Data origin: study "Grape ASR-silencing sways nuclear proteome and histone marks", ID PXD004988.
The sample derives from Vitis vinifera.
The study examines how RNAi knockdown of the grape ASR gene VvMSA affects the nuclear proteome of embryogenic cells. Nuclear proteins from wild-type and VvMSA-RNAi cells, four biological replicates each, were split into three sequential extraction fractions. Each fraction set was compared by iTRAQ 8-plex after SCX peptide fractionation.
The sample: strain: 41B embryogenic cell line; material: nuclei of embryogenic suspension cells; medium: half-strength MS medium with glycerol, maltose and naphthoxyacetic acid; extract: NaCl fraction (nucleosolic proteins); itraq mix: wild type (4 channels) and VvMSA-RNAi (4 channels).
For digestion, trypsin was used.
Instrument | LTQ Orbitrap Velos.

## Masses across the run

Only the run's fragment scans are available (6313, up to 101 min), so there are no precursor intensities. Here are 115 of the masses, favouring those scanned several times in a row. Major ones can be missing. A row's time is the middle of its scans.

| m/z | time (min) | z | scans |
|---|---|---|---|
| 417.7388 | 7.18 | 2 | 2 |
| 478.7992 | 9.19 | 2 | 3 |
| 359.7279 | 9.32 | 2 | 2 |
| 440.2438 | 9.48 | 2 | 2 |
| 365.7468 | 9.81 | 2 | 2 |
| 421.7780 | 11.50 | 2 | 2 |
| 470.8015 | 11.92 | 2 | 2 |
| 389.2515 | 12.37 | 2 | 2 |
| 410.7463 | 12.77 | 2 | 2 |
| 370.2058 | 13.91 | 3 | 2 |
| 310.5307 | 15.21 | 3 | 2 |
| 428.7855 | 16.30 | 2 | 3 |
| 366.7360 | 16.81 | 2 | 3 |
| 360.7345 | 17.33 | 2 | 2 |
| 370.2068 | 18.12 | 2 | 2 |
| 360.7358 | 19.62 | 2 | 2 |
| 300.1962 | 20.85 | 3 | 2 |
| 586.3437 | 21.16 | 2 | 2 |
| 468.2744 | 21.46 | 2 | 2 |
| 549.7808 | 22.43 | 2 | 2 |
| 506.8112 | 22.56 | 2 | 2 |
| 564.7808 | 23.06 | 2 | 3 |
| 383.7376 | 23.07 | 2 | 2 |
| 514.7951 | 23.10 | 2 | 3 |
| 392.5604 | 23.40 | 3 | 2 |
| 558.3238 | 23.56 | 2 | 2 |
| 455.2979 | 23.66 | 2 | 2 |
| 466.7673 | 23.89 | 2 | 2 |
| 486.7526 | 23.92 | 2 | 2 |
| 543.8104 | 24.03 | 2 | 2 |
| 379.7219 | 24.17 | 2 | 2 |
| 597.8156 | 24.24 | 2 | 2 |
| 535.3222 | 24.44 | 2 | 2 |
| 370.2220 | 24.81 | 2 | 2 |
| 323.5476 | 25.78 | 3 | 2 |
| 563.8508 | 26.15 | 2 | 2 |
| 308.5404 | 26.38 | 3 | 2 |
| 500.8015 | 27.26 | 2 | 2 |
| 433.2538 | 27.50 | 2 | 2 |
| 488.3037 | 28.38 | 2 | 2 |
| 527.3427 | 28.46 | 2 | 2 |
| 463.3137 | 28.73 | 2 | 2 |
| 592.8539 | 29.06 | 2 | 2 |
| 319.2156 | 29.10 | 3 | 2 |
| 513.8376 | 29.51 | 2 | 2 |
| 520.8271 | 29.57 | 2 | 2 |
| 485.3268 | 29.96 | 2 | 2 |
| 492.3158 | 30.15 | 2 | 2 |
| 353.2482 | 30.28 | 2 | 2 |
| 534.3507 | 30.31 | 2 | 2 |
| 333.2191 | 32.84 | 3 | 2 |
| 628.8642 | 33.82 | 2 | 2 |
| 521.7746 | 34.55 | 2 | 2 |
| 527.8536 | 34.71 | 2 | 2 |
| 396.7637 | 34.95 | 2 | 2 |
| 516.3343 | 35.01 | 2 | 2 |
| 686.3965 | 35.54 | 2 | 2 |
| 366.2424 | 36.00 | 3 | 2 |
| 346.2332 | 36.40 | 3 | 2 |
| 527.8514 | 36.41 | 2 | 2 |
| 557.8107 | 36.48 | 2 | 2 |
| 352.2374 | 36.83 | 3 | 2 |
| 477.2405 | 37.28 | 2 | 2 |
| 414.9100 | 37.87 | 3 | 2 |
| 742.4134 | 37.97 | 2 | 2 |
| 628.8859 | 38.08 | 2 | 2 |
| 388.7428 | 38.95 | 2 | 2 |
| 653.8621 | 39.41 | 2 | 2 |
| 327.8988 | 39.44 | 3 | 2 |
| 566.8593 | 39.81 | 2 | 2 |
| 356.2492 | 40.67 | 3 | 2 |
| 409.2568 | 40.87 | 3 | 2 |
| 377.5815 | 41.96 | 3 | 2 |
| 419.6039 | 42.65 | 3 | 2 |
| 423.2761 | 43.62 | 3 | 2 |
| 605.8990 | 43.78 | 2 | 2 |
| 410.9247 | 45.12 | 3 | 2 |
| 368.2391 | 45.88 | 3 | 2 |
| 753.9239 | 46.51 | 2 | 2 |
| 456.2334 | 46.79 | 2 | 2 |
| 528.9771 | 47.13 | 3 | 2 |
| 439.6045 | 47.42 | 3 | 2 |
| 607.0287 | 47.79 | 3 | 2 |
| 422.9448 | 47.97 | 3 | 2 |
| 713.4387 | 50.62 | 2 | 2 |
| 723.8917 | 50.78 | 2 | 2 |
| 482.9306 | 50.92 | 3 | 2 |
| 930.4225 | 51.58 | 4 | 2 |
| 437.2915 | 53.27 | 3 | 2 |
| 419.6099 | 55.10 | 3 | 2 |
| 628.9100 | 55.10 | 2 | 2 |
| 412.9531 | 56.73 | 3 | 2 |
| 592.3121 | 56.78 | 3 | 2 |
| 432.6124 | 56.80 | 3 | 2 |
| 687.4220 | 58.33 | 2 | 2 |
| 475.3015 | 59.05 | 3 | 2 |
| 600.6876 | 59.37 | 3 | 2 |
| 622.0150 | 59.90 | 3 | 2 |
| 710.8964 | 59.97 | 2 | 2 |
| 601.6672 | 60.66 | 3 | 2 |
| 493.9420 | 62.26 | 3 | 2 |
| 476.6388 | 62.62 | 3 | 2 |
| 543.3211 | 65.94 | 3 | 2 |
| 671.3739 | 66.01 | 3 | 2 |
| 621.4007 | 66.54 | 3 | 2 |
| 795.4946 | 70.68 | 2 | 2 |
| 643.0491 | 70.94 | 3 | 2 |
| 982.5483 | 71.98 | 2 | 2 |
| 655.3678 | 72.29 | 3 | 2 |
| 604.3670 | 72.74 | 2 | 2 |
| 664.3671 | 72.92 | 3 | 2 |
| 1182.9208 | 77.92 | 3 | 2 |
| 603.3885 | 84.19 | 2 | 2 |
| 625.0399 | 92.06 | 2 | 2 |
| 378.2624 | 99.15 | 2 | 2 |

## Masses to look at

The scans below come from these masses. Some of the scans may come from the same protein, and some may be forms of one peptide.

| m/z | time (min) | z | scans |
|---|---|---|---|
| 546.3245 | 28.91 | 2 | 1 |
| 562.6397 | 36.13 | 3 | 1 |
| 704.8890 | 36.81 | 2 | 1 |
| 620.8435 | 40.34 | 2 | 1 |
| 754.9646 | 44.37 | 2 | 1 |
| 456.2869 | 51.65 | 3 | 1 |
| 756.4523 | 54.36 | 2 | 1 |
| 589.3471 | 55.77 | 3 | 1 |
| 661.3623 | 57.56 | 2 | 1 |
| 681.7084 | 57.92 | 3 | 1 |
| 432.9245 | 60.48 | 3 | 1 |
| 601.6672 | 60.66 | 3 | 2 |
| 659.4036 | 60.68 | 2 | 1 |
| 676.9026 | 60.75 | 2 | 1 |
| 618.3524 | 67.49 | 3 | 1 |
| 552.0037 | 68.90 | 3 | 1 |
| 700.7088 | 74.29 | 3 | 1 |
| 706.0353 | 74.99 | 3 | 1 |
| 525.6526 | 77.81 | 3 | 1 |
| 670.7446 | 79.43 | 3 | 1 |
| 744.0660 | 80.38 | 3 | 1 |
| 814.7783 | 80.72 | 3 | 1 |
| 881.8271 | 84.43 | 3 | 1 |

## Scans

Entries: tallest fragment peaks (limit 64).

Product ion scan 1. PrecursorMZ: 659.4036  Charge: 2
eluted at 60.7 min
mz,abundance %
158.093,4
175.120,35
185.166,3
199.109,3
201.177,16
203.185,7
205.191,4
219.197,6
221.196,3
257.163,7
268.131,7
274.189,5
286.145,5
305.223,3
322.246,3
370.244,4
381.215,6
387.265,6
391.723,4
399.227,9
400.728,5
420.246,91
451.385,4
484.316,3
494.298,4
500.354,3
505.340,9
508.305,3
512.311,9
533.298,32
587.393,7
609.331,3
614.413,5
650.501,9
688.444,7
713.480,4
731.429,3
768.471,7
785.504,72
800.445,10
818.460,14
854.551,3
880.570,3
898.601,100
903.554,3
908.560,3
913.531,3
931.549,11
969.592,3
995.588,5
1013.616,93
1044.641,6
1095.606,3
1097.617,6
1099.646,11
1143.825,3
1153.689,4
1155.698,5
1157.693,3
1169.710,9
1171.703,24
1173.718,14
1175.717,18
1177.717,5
Proposed sequence: [iTRAQ8plex]-DLPTSLLVR (confidence 0.99)
Peak identities: y1-NH3 158.093 | y1 175.120 | int(PT) 199.109 | y2-NH3 257.163 | int(PTS-H2O) 268.131 | y2 274.189 | int(PTS) 286.145 | y3-NH3 370.244 | y3 387.265 | int(LPTS) 399.227 | b1 420.246 | y4 500.354 | a2 505.340 | int(PTSLL) 512.311 | y5 587.393 | y6 688.444 | b4 731.429 | y7-NH3 768.471 | y7 785.504 | b5-H2O 800.445 | b5 818.460 | y8-H2O 880.570 | y8 898.601 | a6 903.554 | b6-H2O 913.531 | b6 931.549 | b7 1044.641

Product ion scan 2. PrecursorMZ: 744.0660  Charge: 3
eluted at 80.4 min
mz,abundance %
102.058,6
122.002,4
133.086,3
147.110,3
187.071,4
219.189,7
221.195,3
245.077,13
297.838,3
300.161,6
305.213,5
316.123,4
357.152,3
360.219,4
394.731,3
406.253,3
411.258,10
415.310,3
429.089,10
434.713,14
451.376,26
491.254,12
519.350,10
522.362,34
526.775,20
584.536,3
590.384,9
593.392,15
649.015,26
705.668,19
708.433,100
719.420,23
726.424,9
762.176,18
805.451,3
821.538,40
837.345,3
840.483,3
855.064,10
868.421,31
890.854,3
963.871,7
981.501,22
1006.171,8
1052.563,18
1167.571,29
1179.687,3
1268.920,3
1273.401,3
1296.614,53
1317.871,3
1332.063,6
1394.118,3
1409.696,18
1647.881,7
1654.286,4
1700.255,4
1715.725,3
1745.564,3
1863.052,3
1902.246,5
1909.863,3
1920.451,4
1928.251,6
Proposed sequence: [iTRAQ8plex]-TIAEC[Methylthio]LADELIN[Deamidated]AAK[iTRAQ8plex] (confidence 0.90)
Peak identities: immonium E 102.058 | int(AD) 187.071 | int(DE) 245.077 | int(LAD) 300.161 | tag ion 305.213 | b1 406.253 | y5^2+ 411.258 | b2 519.350 | y2 522.362 | b3 590.384 | y3 593.392 | y4 708.433 | b4 719.420 | b5 868.421 | b6 981.501 | b7 1052.563 | b8 1167.571 | b9 1296.614 | b10 1409.696

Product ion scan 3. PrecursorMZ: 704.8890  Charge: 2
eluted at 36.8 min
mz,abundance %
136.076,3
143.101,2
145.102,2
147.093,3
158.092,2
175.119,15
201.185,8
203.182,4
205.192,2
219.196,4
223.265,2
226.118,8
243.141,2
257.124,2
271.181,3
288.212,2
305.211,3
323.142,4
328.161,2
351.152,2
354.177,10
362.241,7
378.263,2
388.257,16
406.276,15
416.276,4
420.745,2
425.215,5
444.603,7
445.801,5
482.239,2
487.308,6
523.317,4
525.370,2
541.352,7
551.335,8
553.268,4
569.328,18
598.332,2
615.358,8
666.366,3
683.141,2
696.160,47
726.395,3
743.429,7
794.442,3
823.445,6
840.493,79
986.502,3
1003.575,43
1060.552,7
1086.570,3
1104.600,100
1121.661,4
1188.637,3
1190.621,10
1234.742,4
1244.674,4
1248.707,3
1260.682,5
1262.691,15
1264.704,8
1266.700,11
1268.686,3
Proposed sequence: [iTRAQ8plex]-TYPQQAGAIR (confidence 0.90)
Peak identities: immonium Y 136.076 | y1-NH3 158.092 | y1 175.119 | int(PQ) 226.118 | int(QQ) 257.124 | y2-NH3 271.181 | y2 288.212 | int(PQQ) 354.177 | a1 378.263 | b1 406.276 | y4 416.276 | y8^2+ 420.745 | int(PQQA) 425.215 | int(PQQAG) 482.239 | y5 487.308 | a2 541.352 | b2-H2O 551.335 | b2 569.328 | y6-NH3 598.332 | y6 615.358 | b3 666.366 | y7-NH3 726.395 | y7 743.429 | b4 794.442 | y8-NH3 823.445 | y8 840.493 | y9-NH3 986.502 | y9 1003.575 | b8-NH3 1104.600 | b9 1234.742

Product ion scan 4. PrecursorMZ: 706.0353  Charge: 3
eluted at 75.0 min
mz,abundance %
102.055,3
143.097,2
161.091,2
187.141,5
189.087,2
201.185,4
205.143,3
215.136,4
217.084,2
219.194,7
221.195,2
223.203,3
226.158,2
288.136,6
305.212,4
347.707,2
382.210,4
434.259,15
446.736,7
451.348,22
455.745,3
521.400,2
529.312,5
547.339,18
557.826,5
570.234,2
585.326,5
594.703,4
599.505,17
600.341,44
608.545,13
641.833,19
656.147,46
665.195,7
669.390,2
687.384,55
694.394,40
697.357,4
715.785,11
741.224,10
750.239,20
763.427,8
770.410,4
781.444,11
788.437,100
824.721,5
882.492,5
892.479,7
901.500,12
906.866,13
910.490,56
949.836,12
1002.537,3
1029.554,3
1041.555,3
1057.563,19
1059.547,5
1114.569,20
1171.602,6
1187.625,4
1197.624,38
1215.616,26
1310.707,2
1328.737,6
Proposed sequence: [iTRAQ8plex]-ELFSEFGTITSC[Methylthio]K[iTRAQ8plex] (confidence 0.99)
Peak identities: immonium E 102.055 | y1^2+ 226.158 | tag ion 305.212 | b1 434.259 | b2-H2O 529.312 | b2 547.339 | y2 600.341 | b3 694.394 | b4-H2O 763.427 | y4-H2O 770.410 | b4 781.444 | a5 882.492 | b5-H2O 892.479 | y5 901.500 | b5 910.490 | y6 1002.537 | a6 1029.554 | y7-H2O 1041.555 | b6 1057.563 | y7 1059.547 | b7 1114.569 | a8 1187.625 | b8-H2O 1197.624 | b8 1215.616 | b9-H2O 1310.707 | b9 1328.737

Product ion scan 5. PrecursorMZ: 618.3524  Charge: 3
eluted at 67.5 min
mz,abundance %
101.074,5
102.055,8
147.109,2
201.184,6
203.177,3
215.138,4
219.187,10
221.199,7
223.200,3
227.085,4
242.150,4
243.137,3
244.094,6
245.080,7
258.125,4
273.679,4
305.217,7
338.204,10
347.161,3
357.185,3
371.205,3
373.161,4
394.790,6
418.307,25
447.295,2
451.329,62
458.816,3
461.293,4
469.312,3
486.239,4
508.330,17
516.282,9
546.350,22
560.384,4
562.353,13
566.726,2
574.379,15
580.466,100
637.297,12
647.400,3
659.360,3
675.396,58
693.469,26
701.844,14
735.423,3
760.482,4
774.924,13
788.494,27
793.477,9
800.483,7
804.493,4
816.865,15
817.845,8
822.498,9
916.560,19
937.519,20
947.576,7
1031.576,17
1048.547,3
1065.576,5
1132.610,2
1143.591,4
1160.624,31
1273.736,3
Proposed sequence: [iTRAQ8plex]-LQELQDELEK[iTRAQ8plex] (confidence 0.99)
Peak identities: immonium Q 101.074 | immonium E 102.055 | int(EL-CO) 215.138 | int(LQ) 242.150 | int(EL) 243.137 | int(QD) 244.094 | int(DE) 245.080 | tag ion 305.217 | int(LQD) 357.185 | b1 418.307 | y1 451.329 | b2 546.350 | y2-H2O 562.353 | a3 647.400 | b3 675.396 | y3 693.469 | b4 788.494 | y4-H2O 804.493 | y4 822.498 | b5 916.560 | y5 937.519 | b6 1031.576 | y6-NH3 1048.547 | y6 1065.576 | b7-NH3 1143.591 | b7 1160.624 | b8 1273.736

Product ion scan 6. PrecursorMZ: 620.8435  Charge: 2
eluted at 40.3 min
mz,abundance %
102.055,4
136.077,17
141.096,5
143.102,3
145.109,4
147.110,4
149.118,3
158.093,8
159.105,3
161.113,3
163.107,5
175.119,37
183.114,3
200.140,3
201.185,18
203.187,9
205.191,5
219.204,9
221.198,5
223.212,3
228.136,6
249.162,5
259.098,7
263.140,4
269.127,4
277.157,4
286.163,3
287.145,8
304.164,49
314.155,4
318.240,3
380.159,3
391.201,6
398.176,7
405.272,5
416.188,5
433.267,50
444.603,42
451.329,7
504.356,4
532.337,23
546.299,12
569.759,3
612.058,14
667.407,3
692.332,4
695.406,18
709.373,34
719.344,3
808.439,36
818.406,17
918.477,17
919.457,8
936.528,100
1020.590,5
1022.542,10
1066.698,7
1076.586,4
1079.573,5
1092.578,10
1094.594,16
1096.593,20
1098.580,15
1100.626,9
Proposed sequence: [iTRAQ8plex]-QVYIEER (confidence 0.98)
Peak identities: immonium E 102.055 | immonium Y 136.077 | y1-NH3 158.093 | y1 175.119 | int(YI-CO) 249.162 | int(EE) 259.098 | int(VY) 263.140 | int(YI) 277.157 | y2-H2O 286.163 | y2-NH3 287.145 | y2 304.164 | a1 405.272 | y3-NH3 416.188 | b1 433.267 | a2 504.356 | b2 532.337 | y4 546.299 | a3 667.407 | y5-NH3 692.332 | b3 695.406 | y5 709.373 | y6 808.439

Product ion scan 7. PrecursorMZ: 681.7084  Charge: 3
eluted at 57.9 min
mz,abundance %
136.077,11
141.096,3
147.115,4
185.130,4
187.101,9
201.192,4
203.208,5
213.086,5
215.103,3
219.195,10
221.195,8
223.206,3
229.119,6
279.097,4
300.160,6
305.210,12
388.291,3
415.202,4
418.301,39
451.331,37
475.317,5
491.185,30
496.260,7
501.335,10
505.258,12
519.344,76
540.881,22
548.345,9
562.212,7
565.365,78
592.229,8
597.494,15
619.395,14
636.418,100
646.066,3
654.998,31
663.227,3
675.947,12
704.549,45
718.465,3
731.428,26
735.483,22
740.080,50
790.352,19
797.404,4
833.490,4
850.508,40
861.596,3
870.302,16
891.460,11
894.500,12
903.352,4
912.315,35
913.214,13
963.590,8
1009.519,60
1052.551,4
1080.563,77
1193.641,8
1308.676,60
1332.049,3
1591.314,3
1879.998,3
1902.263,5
Proposed sequence: [iTRAQ8plex]-LTPDYDALDVANK[iTRAQ8plex] (confidence 0.99)
Peak identities: immonium Y 136.077 | int(AL) 185.130 | int(PD) 213.086 | int(DV) 215.103 | int(LD) 229.119 | int(DY) 279.097 | int(DAL) 300.160 | b1 418.301 | y1 451.331 | int(PDYD) 491.185 | b2-H2O 501.335 | b2 519.344 | y2-NH3 548.345 | int(PDYDA) 562.212 | y2 565.365 | y3-NH3 619.395 | y3 636.418 | y4-NH3 718.465 | b4 731.428 | y4 735.483 | y5-NH3 833.490 | y5 850.508 | b5 894.500 | y6 963.590 | b6 1009.519 | b7 1080.563 | b8 1193.641 | b9 1308.676

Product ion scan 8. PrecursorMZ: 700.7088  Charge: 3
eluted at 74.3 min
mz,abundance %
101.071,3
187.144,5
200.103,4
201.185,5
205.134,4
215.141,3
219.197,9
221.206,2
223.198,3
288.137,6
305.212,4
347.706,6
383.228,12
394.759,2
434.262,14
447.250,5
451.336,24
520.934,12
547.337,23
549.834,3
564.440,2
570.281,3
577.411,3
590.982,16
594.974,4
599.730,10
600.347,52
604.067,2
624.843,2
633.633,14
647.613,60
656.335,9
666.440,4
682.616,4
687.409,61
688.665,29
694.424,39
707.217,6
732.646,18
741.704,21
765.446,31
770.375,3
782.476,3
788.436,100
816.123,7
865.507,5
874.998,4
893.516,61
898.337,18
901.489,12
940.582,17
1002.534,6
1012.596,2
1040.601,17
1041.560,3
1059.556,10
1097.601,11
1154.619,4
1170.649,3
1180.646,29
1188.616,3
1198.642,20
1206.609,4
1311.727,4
Proposed sequence: [iTRAQ8plex]-ELFAQFGTITSC[Methylthio]K[iTRAQ8plex] via the M+1 peak (confidence 0.99)
Peak identities: immonium Q 101.071 | tag ion 305.212 | b1 434.262 | y1 451.336 | b2 547.337 | a3 666.440 | b3 694.424 | b4 765.446 | y4-H2O 770.375 | a5 865.507 | b5 893.516 | y5 901.489 | y6 1002.534 | a6 1012.596 | b6 1040.601 | y7-H2O 1041.560 | y7 1059.556 | b7 1097.601 | a8 1170.649 | b8-H2O 1180.646 | y8-H2O 1188.616 | b8 1198.642 | y8 1206.609 | b9 1311.727

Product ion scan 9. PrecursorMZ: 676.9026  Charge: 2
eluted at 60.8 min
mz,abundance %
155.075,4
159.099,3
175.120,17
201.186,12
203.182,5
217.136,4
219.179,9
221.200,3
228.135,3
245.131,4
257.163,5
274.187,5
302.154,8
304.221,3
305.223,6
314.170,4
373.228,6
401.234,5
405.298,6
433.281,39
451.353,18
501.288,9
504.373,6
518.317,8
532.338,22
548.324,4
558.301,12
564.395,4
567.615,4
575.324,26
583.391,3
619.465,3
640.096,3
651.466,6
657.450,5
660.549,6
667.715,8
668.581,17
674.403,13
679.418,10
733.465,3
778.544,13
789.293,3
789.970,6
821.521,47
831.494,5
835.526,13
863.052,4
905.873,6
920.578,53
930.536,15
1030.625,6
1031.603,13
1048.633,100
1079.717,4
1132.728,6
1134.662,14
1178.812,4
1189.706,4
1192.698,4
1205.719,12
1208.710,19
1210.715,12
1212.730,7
Proposed sequence: [iTRAQ8plex]-QVFVGPFVR (confidence 0.99)
Peak identities: y1 175.120 | y2-NH3 257.163 | y2 274.187 | int(GPF) 302.154 | b1 433.281 | y4-NH3 501.288 | y4 518.317 | b2 532.338 | y5-NH3 558.301 | y5 575.324 | y6 674.403 | b3 679.418 | b5 835.526 | y8 920.578

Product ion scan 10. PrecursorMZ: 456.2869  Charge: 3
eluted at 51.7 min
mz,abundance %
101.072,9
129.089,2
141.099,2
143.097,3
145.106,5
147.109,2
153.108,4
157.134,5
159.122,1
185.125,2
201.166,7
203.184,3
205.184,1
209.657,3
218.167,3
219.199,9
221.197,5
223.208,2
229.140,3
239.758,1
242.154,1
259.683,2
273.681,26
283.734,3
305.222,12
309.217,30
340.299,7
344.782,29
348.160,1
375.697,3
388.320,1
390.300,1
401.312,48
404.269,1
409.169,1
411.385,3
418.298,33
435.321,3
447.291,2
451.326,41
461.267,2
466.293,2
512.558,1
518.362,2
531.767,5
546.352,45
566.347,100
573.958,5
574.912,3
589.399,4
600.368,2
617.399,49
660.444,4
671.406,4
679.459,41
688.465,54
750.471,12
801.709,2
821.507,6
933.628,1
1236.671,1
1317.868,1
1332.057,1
Proposed sequence: [iTRAQ8plex]-LQAALDK[iTRAQ8plex] (confidence 0.95)
Peak identities: immonium Q 101.072 | int(AL-CO) 157.134 | int(AL) 185.125 | a1 390.300 | b1 418.298 | a2 518.362 | b2 546.352 | y2 566.347 | a3 589.399 | b3-NH3 600.368 | b3 617.399 | b4-NH3 671.406 | y4 750.471 | y5 821.507

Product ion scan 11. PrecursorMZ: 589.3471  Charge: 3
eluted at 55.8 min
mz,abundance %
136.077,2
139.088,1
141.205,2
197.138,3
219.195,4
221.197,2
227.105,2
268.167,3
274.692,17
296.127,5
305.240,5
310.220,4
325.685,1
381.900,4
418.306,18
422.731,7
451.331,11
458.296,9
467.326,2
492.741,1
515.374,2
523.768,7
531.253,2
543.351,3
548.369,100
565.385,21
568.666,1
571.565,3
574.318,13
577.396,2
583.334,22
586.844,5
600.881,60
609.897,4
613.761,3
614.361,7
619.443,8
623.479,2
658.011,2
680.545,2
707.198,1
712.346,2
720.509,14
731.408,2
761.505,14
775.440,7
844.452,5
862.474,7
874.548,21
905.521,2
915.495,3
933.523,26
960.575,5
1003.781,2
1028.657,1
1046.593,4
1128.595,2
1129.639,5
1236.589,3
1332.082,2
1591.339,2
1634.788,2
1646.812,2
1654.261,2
Proposed sequence: [iTRAQ8plex]-LMPESALTAPK[iTRAQ8plex] (confidence 0.99)
Peak identities: int(PE) 227.105 | y2^2+ 274.692 | y3^2+ 310.220 | b1 418.306 | y1 451.331 | y2 548.369 | precursor-H2O^3+ 583.334 | b4 775.440 | b5-H2O 844.452 | b5 862.474 | a6 905.521 | b6-H2O 915.495 | b6 933.523 | b7 1046.593 | b8-H2O 1129.639

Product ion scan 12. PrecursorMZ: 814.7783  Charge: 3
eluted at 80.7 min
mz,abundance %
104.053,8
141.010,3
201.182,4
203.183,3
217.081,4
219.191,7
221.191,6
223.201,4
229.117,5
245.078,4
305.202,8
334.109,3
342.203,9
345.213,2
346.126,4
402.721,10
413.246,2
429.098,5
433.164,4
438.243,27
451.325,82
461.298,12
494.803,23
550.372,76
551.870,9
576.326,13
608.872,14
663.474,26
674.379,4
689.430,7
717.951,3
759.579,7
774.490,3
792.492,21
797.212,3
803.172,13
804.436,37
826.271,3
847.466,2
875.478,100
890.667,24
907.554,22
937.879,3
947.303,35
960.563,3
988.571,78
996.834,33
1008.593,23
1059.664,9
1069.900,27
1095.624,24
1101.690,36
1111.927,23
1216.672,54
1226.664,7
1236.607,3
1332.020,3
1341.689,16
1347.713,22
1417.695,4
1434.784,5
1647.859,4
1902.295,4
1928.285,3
Proposed sequence: [iTRAQ8plex]-GVDLDALLDMSTDELVK[iTRAQ8plex] (confidence 0.99)
Peak identities: immonium M 104.053 | int(TD) 217.081 | int(DL) 229.117 | int(DE) 245.078 | int(DMS) 334.109 | int(LLD) 342.203 | int(TDE) 346.126 | int(LDAL) 413.246 | int(STDE) 433.164 | y1 451.325 | b2 461.298 | y2 550.372 | b3 576.326 | y3 663.474 | b4 689.430 | y4-H2O 774.490 | y4 792.492 | b5 804.436 | b6 875.478 | y5 907.554 | a7 960.563 | b7 988.571 | y6 1008.593 | y7 1095.624 | b8 1101.690 | b9 1216.672 | y8 1226.664 | y9 1341.689 | b10 1347.713 | b11 1434.784

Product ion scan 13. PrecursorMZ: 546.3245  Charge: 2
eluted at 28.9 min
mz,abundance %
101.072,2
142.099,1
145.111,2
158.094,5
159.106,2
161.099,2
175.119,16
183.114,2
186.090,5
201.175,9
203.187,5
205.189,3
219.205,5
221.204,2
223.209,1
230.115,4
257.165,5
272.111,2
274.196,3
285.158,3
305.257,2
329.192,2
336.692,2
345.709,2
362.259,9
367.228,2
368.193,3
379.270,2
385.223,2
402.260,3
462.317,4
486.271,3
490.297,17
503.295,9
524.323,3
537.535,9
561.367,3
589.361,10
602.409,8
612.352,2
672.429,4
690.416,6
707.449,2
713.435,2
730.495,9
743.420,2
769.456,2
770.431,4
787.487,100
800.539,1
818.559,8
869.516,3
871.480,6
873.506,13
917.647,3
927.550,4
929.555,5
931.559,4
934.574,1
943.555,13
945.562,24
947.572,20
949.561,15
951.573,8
Proposed sequence: [iTRAQ8plex]-GQVTQVR (confidence 0.99)
Peak identities: immonium Q 101.072 | y1-NH3 158.094 | y1 175.119 | y2-NH3 257.165 | y2 274.196 | y3-NH3 385.223 | y3 402.260 | a2 462.317 | y4-NH3 486.271 | b2 490.297 | y4 503.295 | a3 561.367 | b3 589.361 | b4-H2O 672.429 | b4 690.416

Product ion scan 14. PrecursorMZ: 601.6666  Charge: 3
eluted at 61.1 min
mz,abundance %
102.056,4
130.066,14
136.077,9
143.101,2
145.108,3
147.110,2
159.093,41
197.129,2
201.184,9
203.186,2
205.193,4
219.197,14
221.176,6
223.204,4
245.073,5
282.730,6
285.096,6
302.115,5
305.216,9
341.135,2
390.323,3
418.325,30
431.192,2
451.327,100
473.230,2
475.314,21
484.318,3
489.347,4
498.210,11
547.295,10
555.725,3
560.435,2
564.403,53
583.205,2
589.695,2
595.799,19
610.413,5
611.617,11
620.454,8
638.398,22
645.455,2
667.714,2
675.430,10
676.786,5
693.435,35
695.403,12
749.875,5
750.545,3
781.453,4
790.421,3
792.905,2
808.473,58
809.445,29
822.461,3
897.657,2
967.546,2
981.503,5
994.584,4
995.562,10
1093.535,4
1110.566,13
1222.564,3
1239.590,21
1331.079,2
Proposed sequence: [iTRAQ8plex]-LGYGNWDELK[iTRAQ8plex] (confidence 0.99)
Peak identities: immonium E 102.056 | immonium Y 136.077 | immonium W 159.093 | int(DE) 245.073 | int(WD) 302.115 | tag ion 305.216 | y1 451.327 | b2 475.314 | y2 564.403 | b3 638.398 | y3-H2O 675.430 | y3 693.435 | b4 695.403 | a5 781.453 | y4 808.473 | b5 809.445 | y5 994.584 | b6 995.562 | b7-NH3 1093.535 | b7 1110.566 | b8-NH3 1222.564 | b8 1239.590

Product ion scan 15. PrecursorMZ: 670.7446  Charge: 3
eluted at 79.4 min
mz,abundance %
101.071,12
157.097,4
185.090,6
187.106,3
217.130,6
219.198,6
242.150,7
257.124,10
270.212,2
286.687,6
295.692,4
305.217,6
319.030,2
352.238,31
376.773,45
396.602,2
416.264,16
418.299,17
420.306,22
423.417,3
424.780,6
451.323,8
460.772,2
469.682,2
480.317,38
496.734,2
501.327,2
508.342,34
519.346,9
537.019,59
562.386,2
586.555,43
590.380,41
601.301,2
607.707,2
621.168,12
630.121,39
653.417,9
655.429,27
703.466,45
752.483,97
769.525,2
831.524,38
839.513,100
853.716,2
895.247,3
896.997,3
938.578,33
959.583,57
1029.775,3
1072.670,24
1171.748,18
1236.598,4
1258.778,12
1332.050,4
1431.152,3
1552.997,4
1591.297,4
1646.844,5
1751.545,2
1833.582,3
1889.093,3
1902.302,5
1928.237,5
Proposed sequence: [iTRAQ8plex]-ITALQQIVSPFGK[iTRAQ8plex] (confidence 0.50) or [iTRAQ8plex]-ITALQQLVSPFGK[iTRAQ8plex] (confidence 0.50)
Mass alone cannot separate the I and L versions.
Peak identities, taking the likeliest candidate: immonium Q 101.071 | int(SP-CO) 157.097 | int(SP) 185.090 | int(VS) 187.106 | int(LQ) 242.150 | int(QQ) 257.124 | tag ion 305.217 | b1 418.299 | y1 451.323 | y6-H2O^2+ 460.772 | b2-H2O 501.327 | y2 508.342 | b2 519.346 | a3 562.386 | b3 590.380 | y3 655.429 | b4 703.466 | y4 752.483 | b5 831.524 | y5 839.513 | y6 938.578 | b6 959.583 | b7 1072.670 | b8 1171.748 | b9 1258.778

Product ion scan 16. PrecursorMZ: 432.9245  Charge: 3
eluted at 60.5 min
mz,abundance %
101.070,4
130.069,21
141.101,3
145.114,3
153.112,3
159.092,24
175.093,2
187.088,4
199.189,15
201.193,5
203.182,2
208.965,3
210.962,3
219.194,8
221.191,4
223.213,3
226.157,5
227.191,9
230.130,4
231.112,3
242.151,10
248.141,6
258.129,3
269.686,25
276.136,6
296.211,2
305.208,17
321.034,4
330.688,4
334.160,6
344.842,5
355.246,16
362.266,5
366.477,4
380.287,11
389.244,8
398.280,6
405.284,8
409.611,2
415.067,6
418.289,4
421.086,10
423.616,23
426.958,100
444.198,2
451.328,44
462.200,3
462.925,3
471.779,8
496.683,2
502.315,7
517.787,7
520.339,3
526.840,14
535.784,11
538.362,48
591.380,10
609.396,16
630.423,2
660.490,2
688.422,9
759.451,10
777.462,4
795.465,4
Proposed sequence: ILQFWASK[iTRAQ8plex] (confidence 0.99)
Peak identities: immonium Q 101.070 | immonium W 159.092 | a2 199.189 | y1^2+ 226.157 | y2^2+ 269.686 | y3^2+ 305.208 | b3 355.246 | y4-H2O^2+ 389.244 | y1 451.328 | y5^2+ 471.779 | b4 502.315 | y2-H2O 520.339 | y2 538.362 | y3-H2O 591.380 | y3 609.396 | b5 688.422 | b6 759.451 | y4-H2O 777.462 | y4 795.465

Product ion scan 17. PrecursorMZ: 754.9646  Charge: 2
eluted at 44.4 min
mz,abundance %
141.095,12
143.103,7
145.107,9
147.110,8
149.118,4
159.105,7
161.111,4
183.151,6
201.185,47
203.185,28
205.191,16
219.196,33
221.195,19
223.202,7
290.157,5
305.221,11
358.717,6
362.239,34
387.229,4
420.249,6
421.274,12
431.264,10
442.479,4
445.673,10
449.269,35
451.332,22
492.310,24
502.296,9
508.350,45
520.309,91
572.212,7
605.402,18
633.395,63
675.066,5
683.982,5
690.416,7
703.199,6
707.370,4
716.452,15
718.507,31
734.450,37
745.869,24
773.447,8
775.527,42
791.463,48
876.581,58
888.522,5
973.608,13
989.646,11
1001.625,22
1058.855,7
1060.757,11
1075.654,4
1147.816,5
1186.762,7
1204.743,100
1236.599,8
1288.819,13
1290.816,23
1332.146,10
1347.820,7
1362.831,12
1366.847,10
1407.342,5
Proposed sequence: [iTRAQ8plex]-GSAITGPIGK[iTRAQ8plex] (confidence 0.99)
Peak identities: tag ion 305.221 | b1 362.239 | a2 421.274 | b2-H2O 431.264 | b2 449.269 | y1 451.332 | a3 492.310 | b3-H2O 502.296 | y2 508.350 | b3 520.309 | a4 605.402 | b4 633.395 | b5-H2O 716.452 | y4 718.507 | b5 734.450 | b6-H2O 773.447 | y5 775.527 | b6 791.463 | y6 876.581 | b7 888.522 | a8 973.608 | y7 989.646 | b8 1001.625

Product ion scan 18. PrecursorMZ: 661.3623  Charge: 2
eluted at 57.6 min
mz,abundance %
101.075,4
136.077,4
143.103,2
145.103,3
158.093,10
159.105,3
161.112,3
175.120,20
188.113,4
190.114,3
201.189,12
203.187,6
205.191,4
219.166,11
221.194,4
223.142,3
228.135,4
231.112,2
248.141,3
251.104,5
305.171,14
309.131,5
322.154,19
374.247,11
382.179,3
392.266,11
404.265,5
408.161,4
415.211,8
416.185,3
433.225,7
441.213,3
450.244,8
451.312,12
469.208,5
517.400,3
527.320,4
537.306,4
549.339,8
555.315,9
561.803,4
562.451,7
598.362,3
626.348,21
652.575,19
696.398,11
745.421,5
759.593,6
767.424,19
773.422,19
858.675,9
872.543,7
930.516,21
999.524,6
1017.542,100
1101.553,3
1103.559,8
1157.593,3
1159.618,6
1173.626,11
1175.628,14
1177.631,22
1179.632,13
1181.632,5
Proposed sequence: [iTRAQ8plex]-SYAFVQFR (confidence 0.99)
Peak identities: immonium Q 101.075 | immonium Y 136.077 | y1-NH3 158.093 | y1 175.120 | y2-NH3 305.171 | int(YAF) 382.179 | y3-NH3 433.225 | y3 450.244 | a2 527.320 | b2-H2O 537.306 | b2 555.315 | a3 598.362 | b3 626.348 | y5 696.398 | a4 745.421 | y6 767.424 | b4 773.422

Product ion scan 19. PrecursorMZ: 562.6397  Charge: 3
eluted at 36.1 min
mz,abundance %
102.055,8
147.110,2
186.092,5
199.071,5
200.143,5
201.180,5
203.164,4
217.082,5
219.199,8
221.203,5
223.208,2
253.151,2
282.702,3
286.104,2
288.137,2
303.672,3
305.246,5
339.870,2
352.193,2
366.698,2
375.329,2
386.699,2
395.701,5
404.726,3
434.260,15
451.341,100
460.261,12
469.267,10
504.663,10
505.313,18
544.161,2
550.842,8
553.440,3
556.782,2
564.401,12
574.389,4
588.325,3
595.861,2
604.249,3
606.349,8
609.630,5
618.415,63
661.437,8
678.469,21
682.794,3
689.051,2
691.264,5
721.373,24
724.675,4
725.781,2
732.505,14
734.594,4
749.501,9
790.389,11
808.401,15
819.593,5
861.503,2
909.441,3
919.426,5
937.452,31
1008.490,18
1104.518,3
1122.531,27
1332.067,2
Proposed sequence: [iTRAQ8plex]-EATDSEANIK[iTRAQ8plex] (confidence 0.90)
Peak identities: immonium E 102.055 | y2^2+ 282.702 | b1 434.260 | y2 564.401 | b3-H2O 588.325 | b3 606.349 | y3-NH3 661.437 | y3 678.469 | b4 721.373 | y4 749.501 | b5-H2O 790.389 | b5 808.401 | y5-NH3 861.503 | b6-H2O 919.426 | b6 937.452 | b7 1008.490 | b8-H2O 1104.518 | b8 1122.531

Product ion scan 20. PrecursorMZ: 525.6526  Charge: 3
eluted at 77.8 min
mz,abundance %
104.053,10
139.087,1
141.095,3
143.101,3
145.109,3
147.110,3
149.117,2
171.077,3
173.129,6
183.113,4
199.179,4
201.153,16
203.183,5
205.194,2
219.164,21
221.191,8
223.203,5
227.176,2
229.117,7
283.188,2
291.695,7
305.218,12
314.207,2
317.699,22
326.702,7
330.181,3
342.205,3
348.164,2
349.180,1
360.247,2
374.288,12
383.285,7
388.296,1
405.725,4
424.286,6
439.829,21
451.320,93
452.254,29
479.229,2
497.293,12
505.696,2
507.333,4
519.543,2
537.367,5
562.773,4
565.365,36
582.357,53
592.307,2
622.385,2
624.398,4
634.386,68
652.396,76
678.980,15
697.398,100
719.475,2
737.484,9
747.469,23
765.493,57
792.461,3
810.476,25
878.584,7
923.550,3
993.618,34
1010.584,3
Proposed sequence: [iTRAQ8plex]-FISLLDMK[iTRAQ8plex] (confidence 0.99)
Peak identities: immonium M 104.053 | int(LL-CO) 199.179 | int(LL) 227.176 | int(LD) 229.117 | tag ion 305.218 | int(ISL) 314.207 | int(LLD) 342.205 | y4^2+ 405.725 | a1 424.286 | y1 451.320 | y6-NH3^2+ 497.293 | a2 537.367 | b2 565.365 | y2 582.357 | a3 624.398 | b3-H2O 634.386 | b3 652.396 | y3 697.398 | a4 737.484 | b4-H2O 747.469 | b4 765.493 | y4-H2O 792.461 | y4 810.476 | b5 878.584 | y5 923.550 | b6 993.618 | y6 1010.584

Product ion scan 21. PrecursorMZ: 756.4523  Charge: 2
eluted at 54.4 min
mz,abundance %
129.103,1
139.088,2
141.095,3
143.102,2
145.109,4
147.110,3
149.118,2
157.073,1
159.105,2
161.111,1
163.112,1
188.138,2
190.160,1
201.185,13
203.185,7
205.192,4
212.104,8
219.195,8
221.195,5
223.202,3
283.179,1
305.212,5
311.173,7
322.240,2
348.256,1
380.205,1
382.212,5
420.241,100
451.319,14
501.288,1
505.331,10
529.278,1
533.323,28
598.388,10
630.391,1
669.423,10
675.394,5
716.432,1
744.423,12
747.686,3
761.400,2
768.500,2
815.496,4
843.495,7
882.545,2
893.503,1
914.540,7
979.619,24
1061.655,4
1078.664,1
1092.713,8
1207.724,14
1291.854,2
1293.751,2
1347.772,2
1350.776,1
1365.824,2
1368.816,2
Proposed sequence: [iTRAQ8plex]-DIPNVAFK[iTRAQ8plex] (confidence 0.99)
Peak identities: int(PN) 212.104 | tag ion 305.212 | int(PNV) 311.173 | int(PNVA) 382.212 | b1 420.241 | y1 451.319 | a2 505.331 | int(PNVAF) 529.278 | b2 533.323 | y2 598.388 | b3 630.391 | y3 669.423 | a4 716.432 | b4 744.423 | y4 768.500 | a5 815.496 | b5 843.495 | y5 882.545 | b6 914.540 | y6 979.619 | y7 1092.713

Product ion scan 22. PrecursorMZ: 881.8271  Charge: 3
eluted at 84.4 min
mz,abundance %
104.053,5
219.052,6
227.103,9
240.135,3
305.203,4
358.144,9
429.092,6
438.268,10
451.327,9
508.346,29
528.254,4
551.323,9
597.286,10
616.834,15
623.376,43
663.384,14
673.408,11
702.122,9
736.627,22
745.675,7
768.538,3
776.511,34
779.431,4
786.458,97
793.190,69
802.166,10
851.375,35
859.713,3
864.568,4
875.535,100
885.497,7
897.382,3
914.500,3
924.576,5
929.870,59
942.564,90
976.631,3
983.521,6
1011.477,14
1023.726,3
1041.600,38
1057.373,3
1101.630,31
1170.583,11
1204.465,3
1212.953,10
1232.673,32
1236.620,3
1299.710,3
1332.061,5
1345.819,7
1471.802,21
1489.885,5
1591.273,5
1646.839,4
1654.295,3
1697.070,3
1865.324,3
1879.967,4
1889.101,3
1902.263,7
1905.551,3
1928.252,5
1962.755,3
Proposed sequence: [iTRAQ8plex]-NMIIVPEMIGSIVGVYN[Deamidated]GK[iTRAQ8plex] (confidence 0.99)
Peak identities: immonium M 104.053 | int(PE) 227.103 | int(PEM) 358.144 | y1 451.327 | y2 508.346 | int(PEMIG) 528.254 | y3 623.376 | b3 663.384 | y4 786.458 | b5 875.535 | y5 885.497 | y7 1041.600 | b7 1101.630 | b8 1232.673 | b11-H2O 1471.802

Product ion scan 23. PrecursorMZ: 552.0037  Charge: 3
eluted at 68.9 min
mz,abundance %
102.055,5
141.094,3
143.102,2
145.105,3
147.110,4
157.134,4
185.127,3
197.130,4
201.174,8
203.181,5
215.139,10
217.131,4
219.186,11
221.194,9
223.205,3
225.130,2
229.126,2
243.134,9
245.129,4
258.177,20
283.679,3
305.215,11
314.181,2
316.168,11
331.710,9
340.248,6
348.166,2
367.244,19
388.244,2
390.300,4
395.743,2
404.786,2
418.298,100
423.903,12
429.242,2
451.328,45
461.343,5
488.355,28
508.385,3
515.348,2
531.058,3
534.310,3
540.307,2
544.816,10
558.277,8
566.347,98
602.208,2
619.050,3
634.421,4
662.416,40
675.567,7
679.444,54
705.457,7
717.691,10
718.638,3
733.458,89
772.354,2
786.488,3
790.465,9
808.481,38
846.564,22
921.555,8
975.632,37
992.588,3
Proposed sequence: [iTRAQ8plex]-LPFAIEIDK[iTRAQ8plex] (confidence 0.99)
Peak identities: immonium E 102.055 | int(AI-CO) 157.134 | int(AI) 185.127 | int(IE-CO) 215.139 | int(PF-CO) 217.131 | int(IE) 243.134 | int(PF) 245.129 | y2^2+ 283.679 | tag ion 305.215 | int(PFA) 316.168 | y3-NH3^2+ 331.710 | a1 390.300 | y4-H2O^2+ 395.743 | b1 418.298 | y1 451.328 | b2 515.348 | y2 566.347 | a3 634.421 | b3 662.416 | y3 679.444 | a4 705.457 | b4 733.458 | y4-H2O 790.465 | y4 808.481 | b5 846.564 | y5 921.555 | y6 992.588

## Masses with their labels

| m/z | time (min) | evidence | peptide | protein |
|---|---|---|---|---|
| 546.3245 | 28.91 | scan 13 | [iTRAQ8plex]-GQVTQVR | Small ribosomal subunit protein uS7 domain-containing protein (A0ABY9CG25) |
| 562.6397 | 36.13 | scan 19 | [iTRAQ8plex]-EATDSEANIK[iTRAQ8plex] | Uncharacterized protein (A5C3Y6) |
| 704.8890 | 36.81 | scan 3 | [iTRAQ8plex]-TYPQQAGAIR | Eukaryotic translation initiation factor 5A (A0A438GN25) |
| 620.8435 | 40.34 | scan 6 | [iTRAQ8plex]-QVYIEER | NTF2 domain-containing protein (A5ADY1) |
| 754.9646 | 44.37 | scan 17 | [iTRAQ8plex]-GSAITGPIGK[iTRAQ8plex] | 60S ribosomal protein L23 (A0A438KDL7) |
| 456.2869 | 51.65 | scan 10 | [iTRAQ8plex]-LQAALDK[iTRAQ8plex] | WIBG Mago-binding domain-containing protein (A0ABY9CYG9) |
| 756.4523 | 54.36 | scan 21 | [iTRAQ8plex]-DIPNVAFK[iTRAQ8plex] | DEK-C domain-containing protein (A0ABY9DJG2) |
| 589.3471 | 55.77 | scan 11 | [iTRAQ8plex]-LMPESALTAPK[iTRAQ8plex] | RWD domain-containing protein 1 (A0A438K7D8) |
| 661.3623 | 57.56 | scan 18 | [iTRAQ8plex]-SYAFVQFR | RRM domain-containing protein (F6HHR3) |
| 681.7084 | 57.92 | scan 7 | [iTRAQ8plex]-LTPDYDALDVANK[iTRAQ8plex] | 60S ribosomal protein L23a (A0A438JXL6) |
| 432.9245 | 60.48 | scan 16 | ILQFWASK[iTRAQ8plex] | Calcium homeostasis endoplasmic reticulum protein (A0A438J0J5) |
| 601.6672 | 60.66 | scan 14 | [iTRAQ8plex]-LGYGNWDELK[iTRAQ8plex] | ISWI chromatin-remodeling complex ATPase CHR11 (A0A438F6S0) |
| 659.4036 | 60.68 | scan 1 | [iTRAQ8plex]-DLPTSLLVR | RRM domain-containing protein (A0ABY9D6W7) |
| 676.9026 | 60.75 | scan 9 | [iTRAQ8plex]-QVFVGPFVR | Polyadenylate-binding protein (F6HQ88) |
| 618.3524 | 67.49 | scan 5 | [iTRAQ8plex]-LQELQDELEK[iTRAQ8plex] | NAP1-related protein 2 (A5C155) |
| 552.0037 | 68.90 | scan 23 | [iTRAQ8plex]-LPFAIEIDK[iTRAQ8plex] | Signal recognition particle 19 kDa protein (D7T671) |
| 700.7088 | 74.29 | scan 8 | [iTRAQ8plex]-ELFAQFGTITSC[Methylthio]K[iTRAQ8plex] via the M+1 peak | Polyadenylate-binding protein (F6HQ88) |
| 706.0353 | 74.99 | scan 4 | [iTRAQ8plex]-ELFSEFGTITSC[Methylthio]K[iTRAQ8plex] | Polyadenylate-binding protein (A0ABY9CB43) |
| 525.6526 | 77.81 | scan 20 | [iTRAQ8plex]-FISLLDMK[iTRAQ8plex] | Selenoprotein H (D7SU28) |
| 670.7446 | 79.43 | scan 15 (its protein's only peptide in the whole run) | [iTRAQ8plex]-ITALQQIVSPFGK[iTRAQ8plex] (I or L uncertain) | BHLH domain-containing protein (A5AFW3) (rests on one peptide) |
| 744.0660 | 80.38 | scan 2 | [iTRAQ8plex]-TIAEC[Methylthio]LADELIN[Deamidated]AAK[iTRAQ8plex] | Small ribosomal subunit protein uS7 domain-containing protein (A0ABY9CG25) |
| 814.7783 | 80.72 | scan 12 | [iTRAQ8plex]-GVDLDALLDMSTDELVK[iTRAQ8plex] | 40S ribosomal protein S15 (A0ABY9C5M5) |
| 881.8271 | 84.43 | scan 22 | [iTRAQ8plex]-NMIIVPEMIGSIVGVYN[Deamidated]GK[iTRAQ8plex] | 40S ribosomal protein S15 (A0ABY9C5M5) |

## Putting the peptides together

- Scans 2 and 13: 2 peptides of Small ribosomal subunit protein uS7 domain-containing protein (VitviT2T_012889, A0ABY9CG25). These scans cover residues 157-163 and 377-391 of its 413 residues.
- Scans 8 and 9: 2 peptides of Polyadenylate-binding protein (VIT_03s0063g00070, F6HQ88). These scans cover residues 326-334 and 469-481 of its 787 residues.
- Scans 12 and 22: 2 peptides of 40S ribosomal protein S15 (VitviT2T_009201, A0ABY9C5M5). These scans cover residues 25-41 and 88-106 of its 151 residues.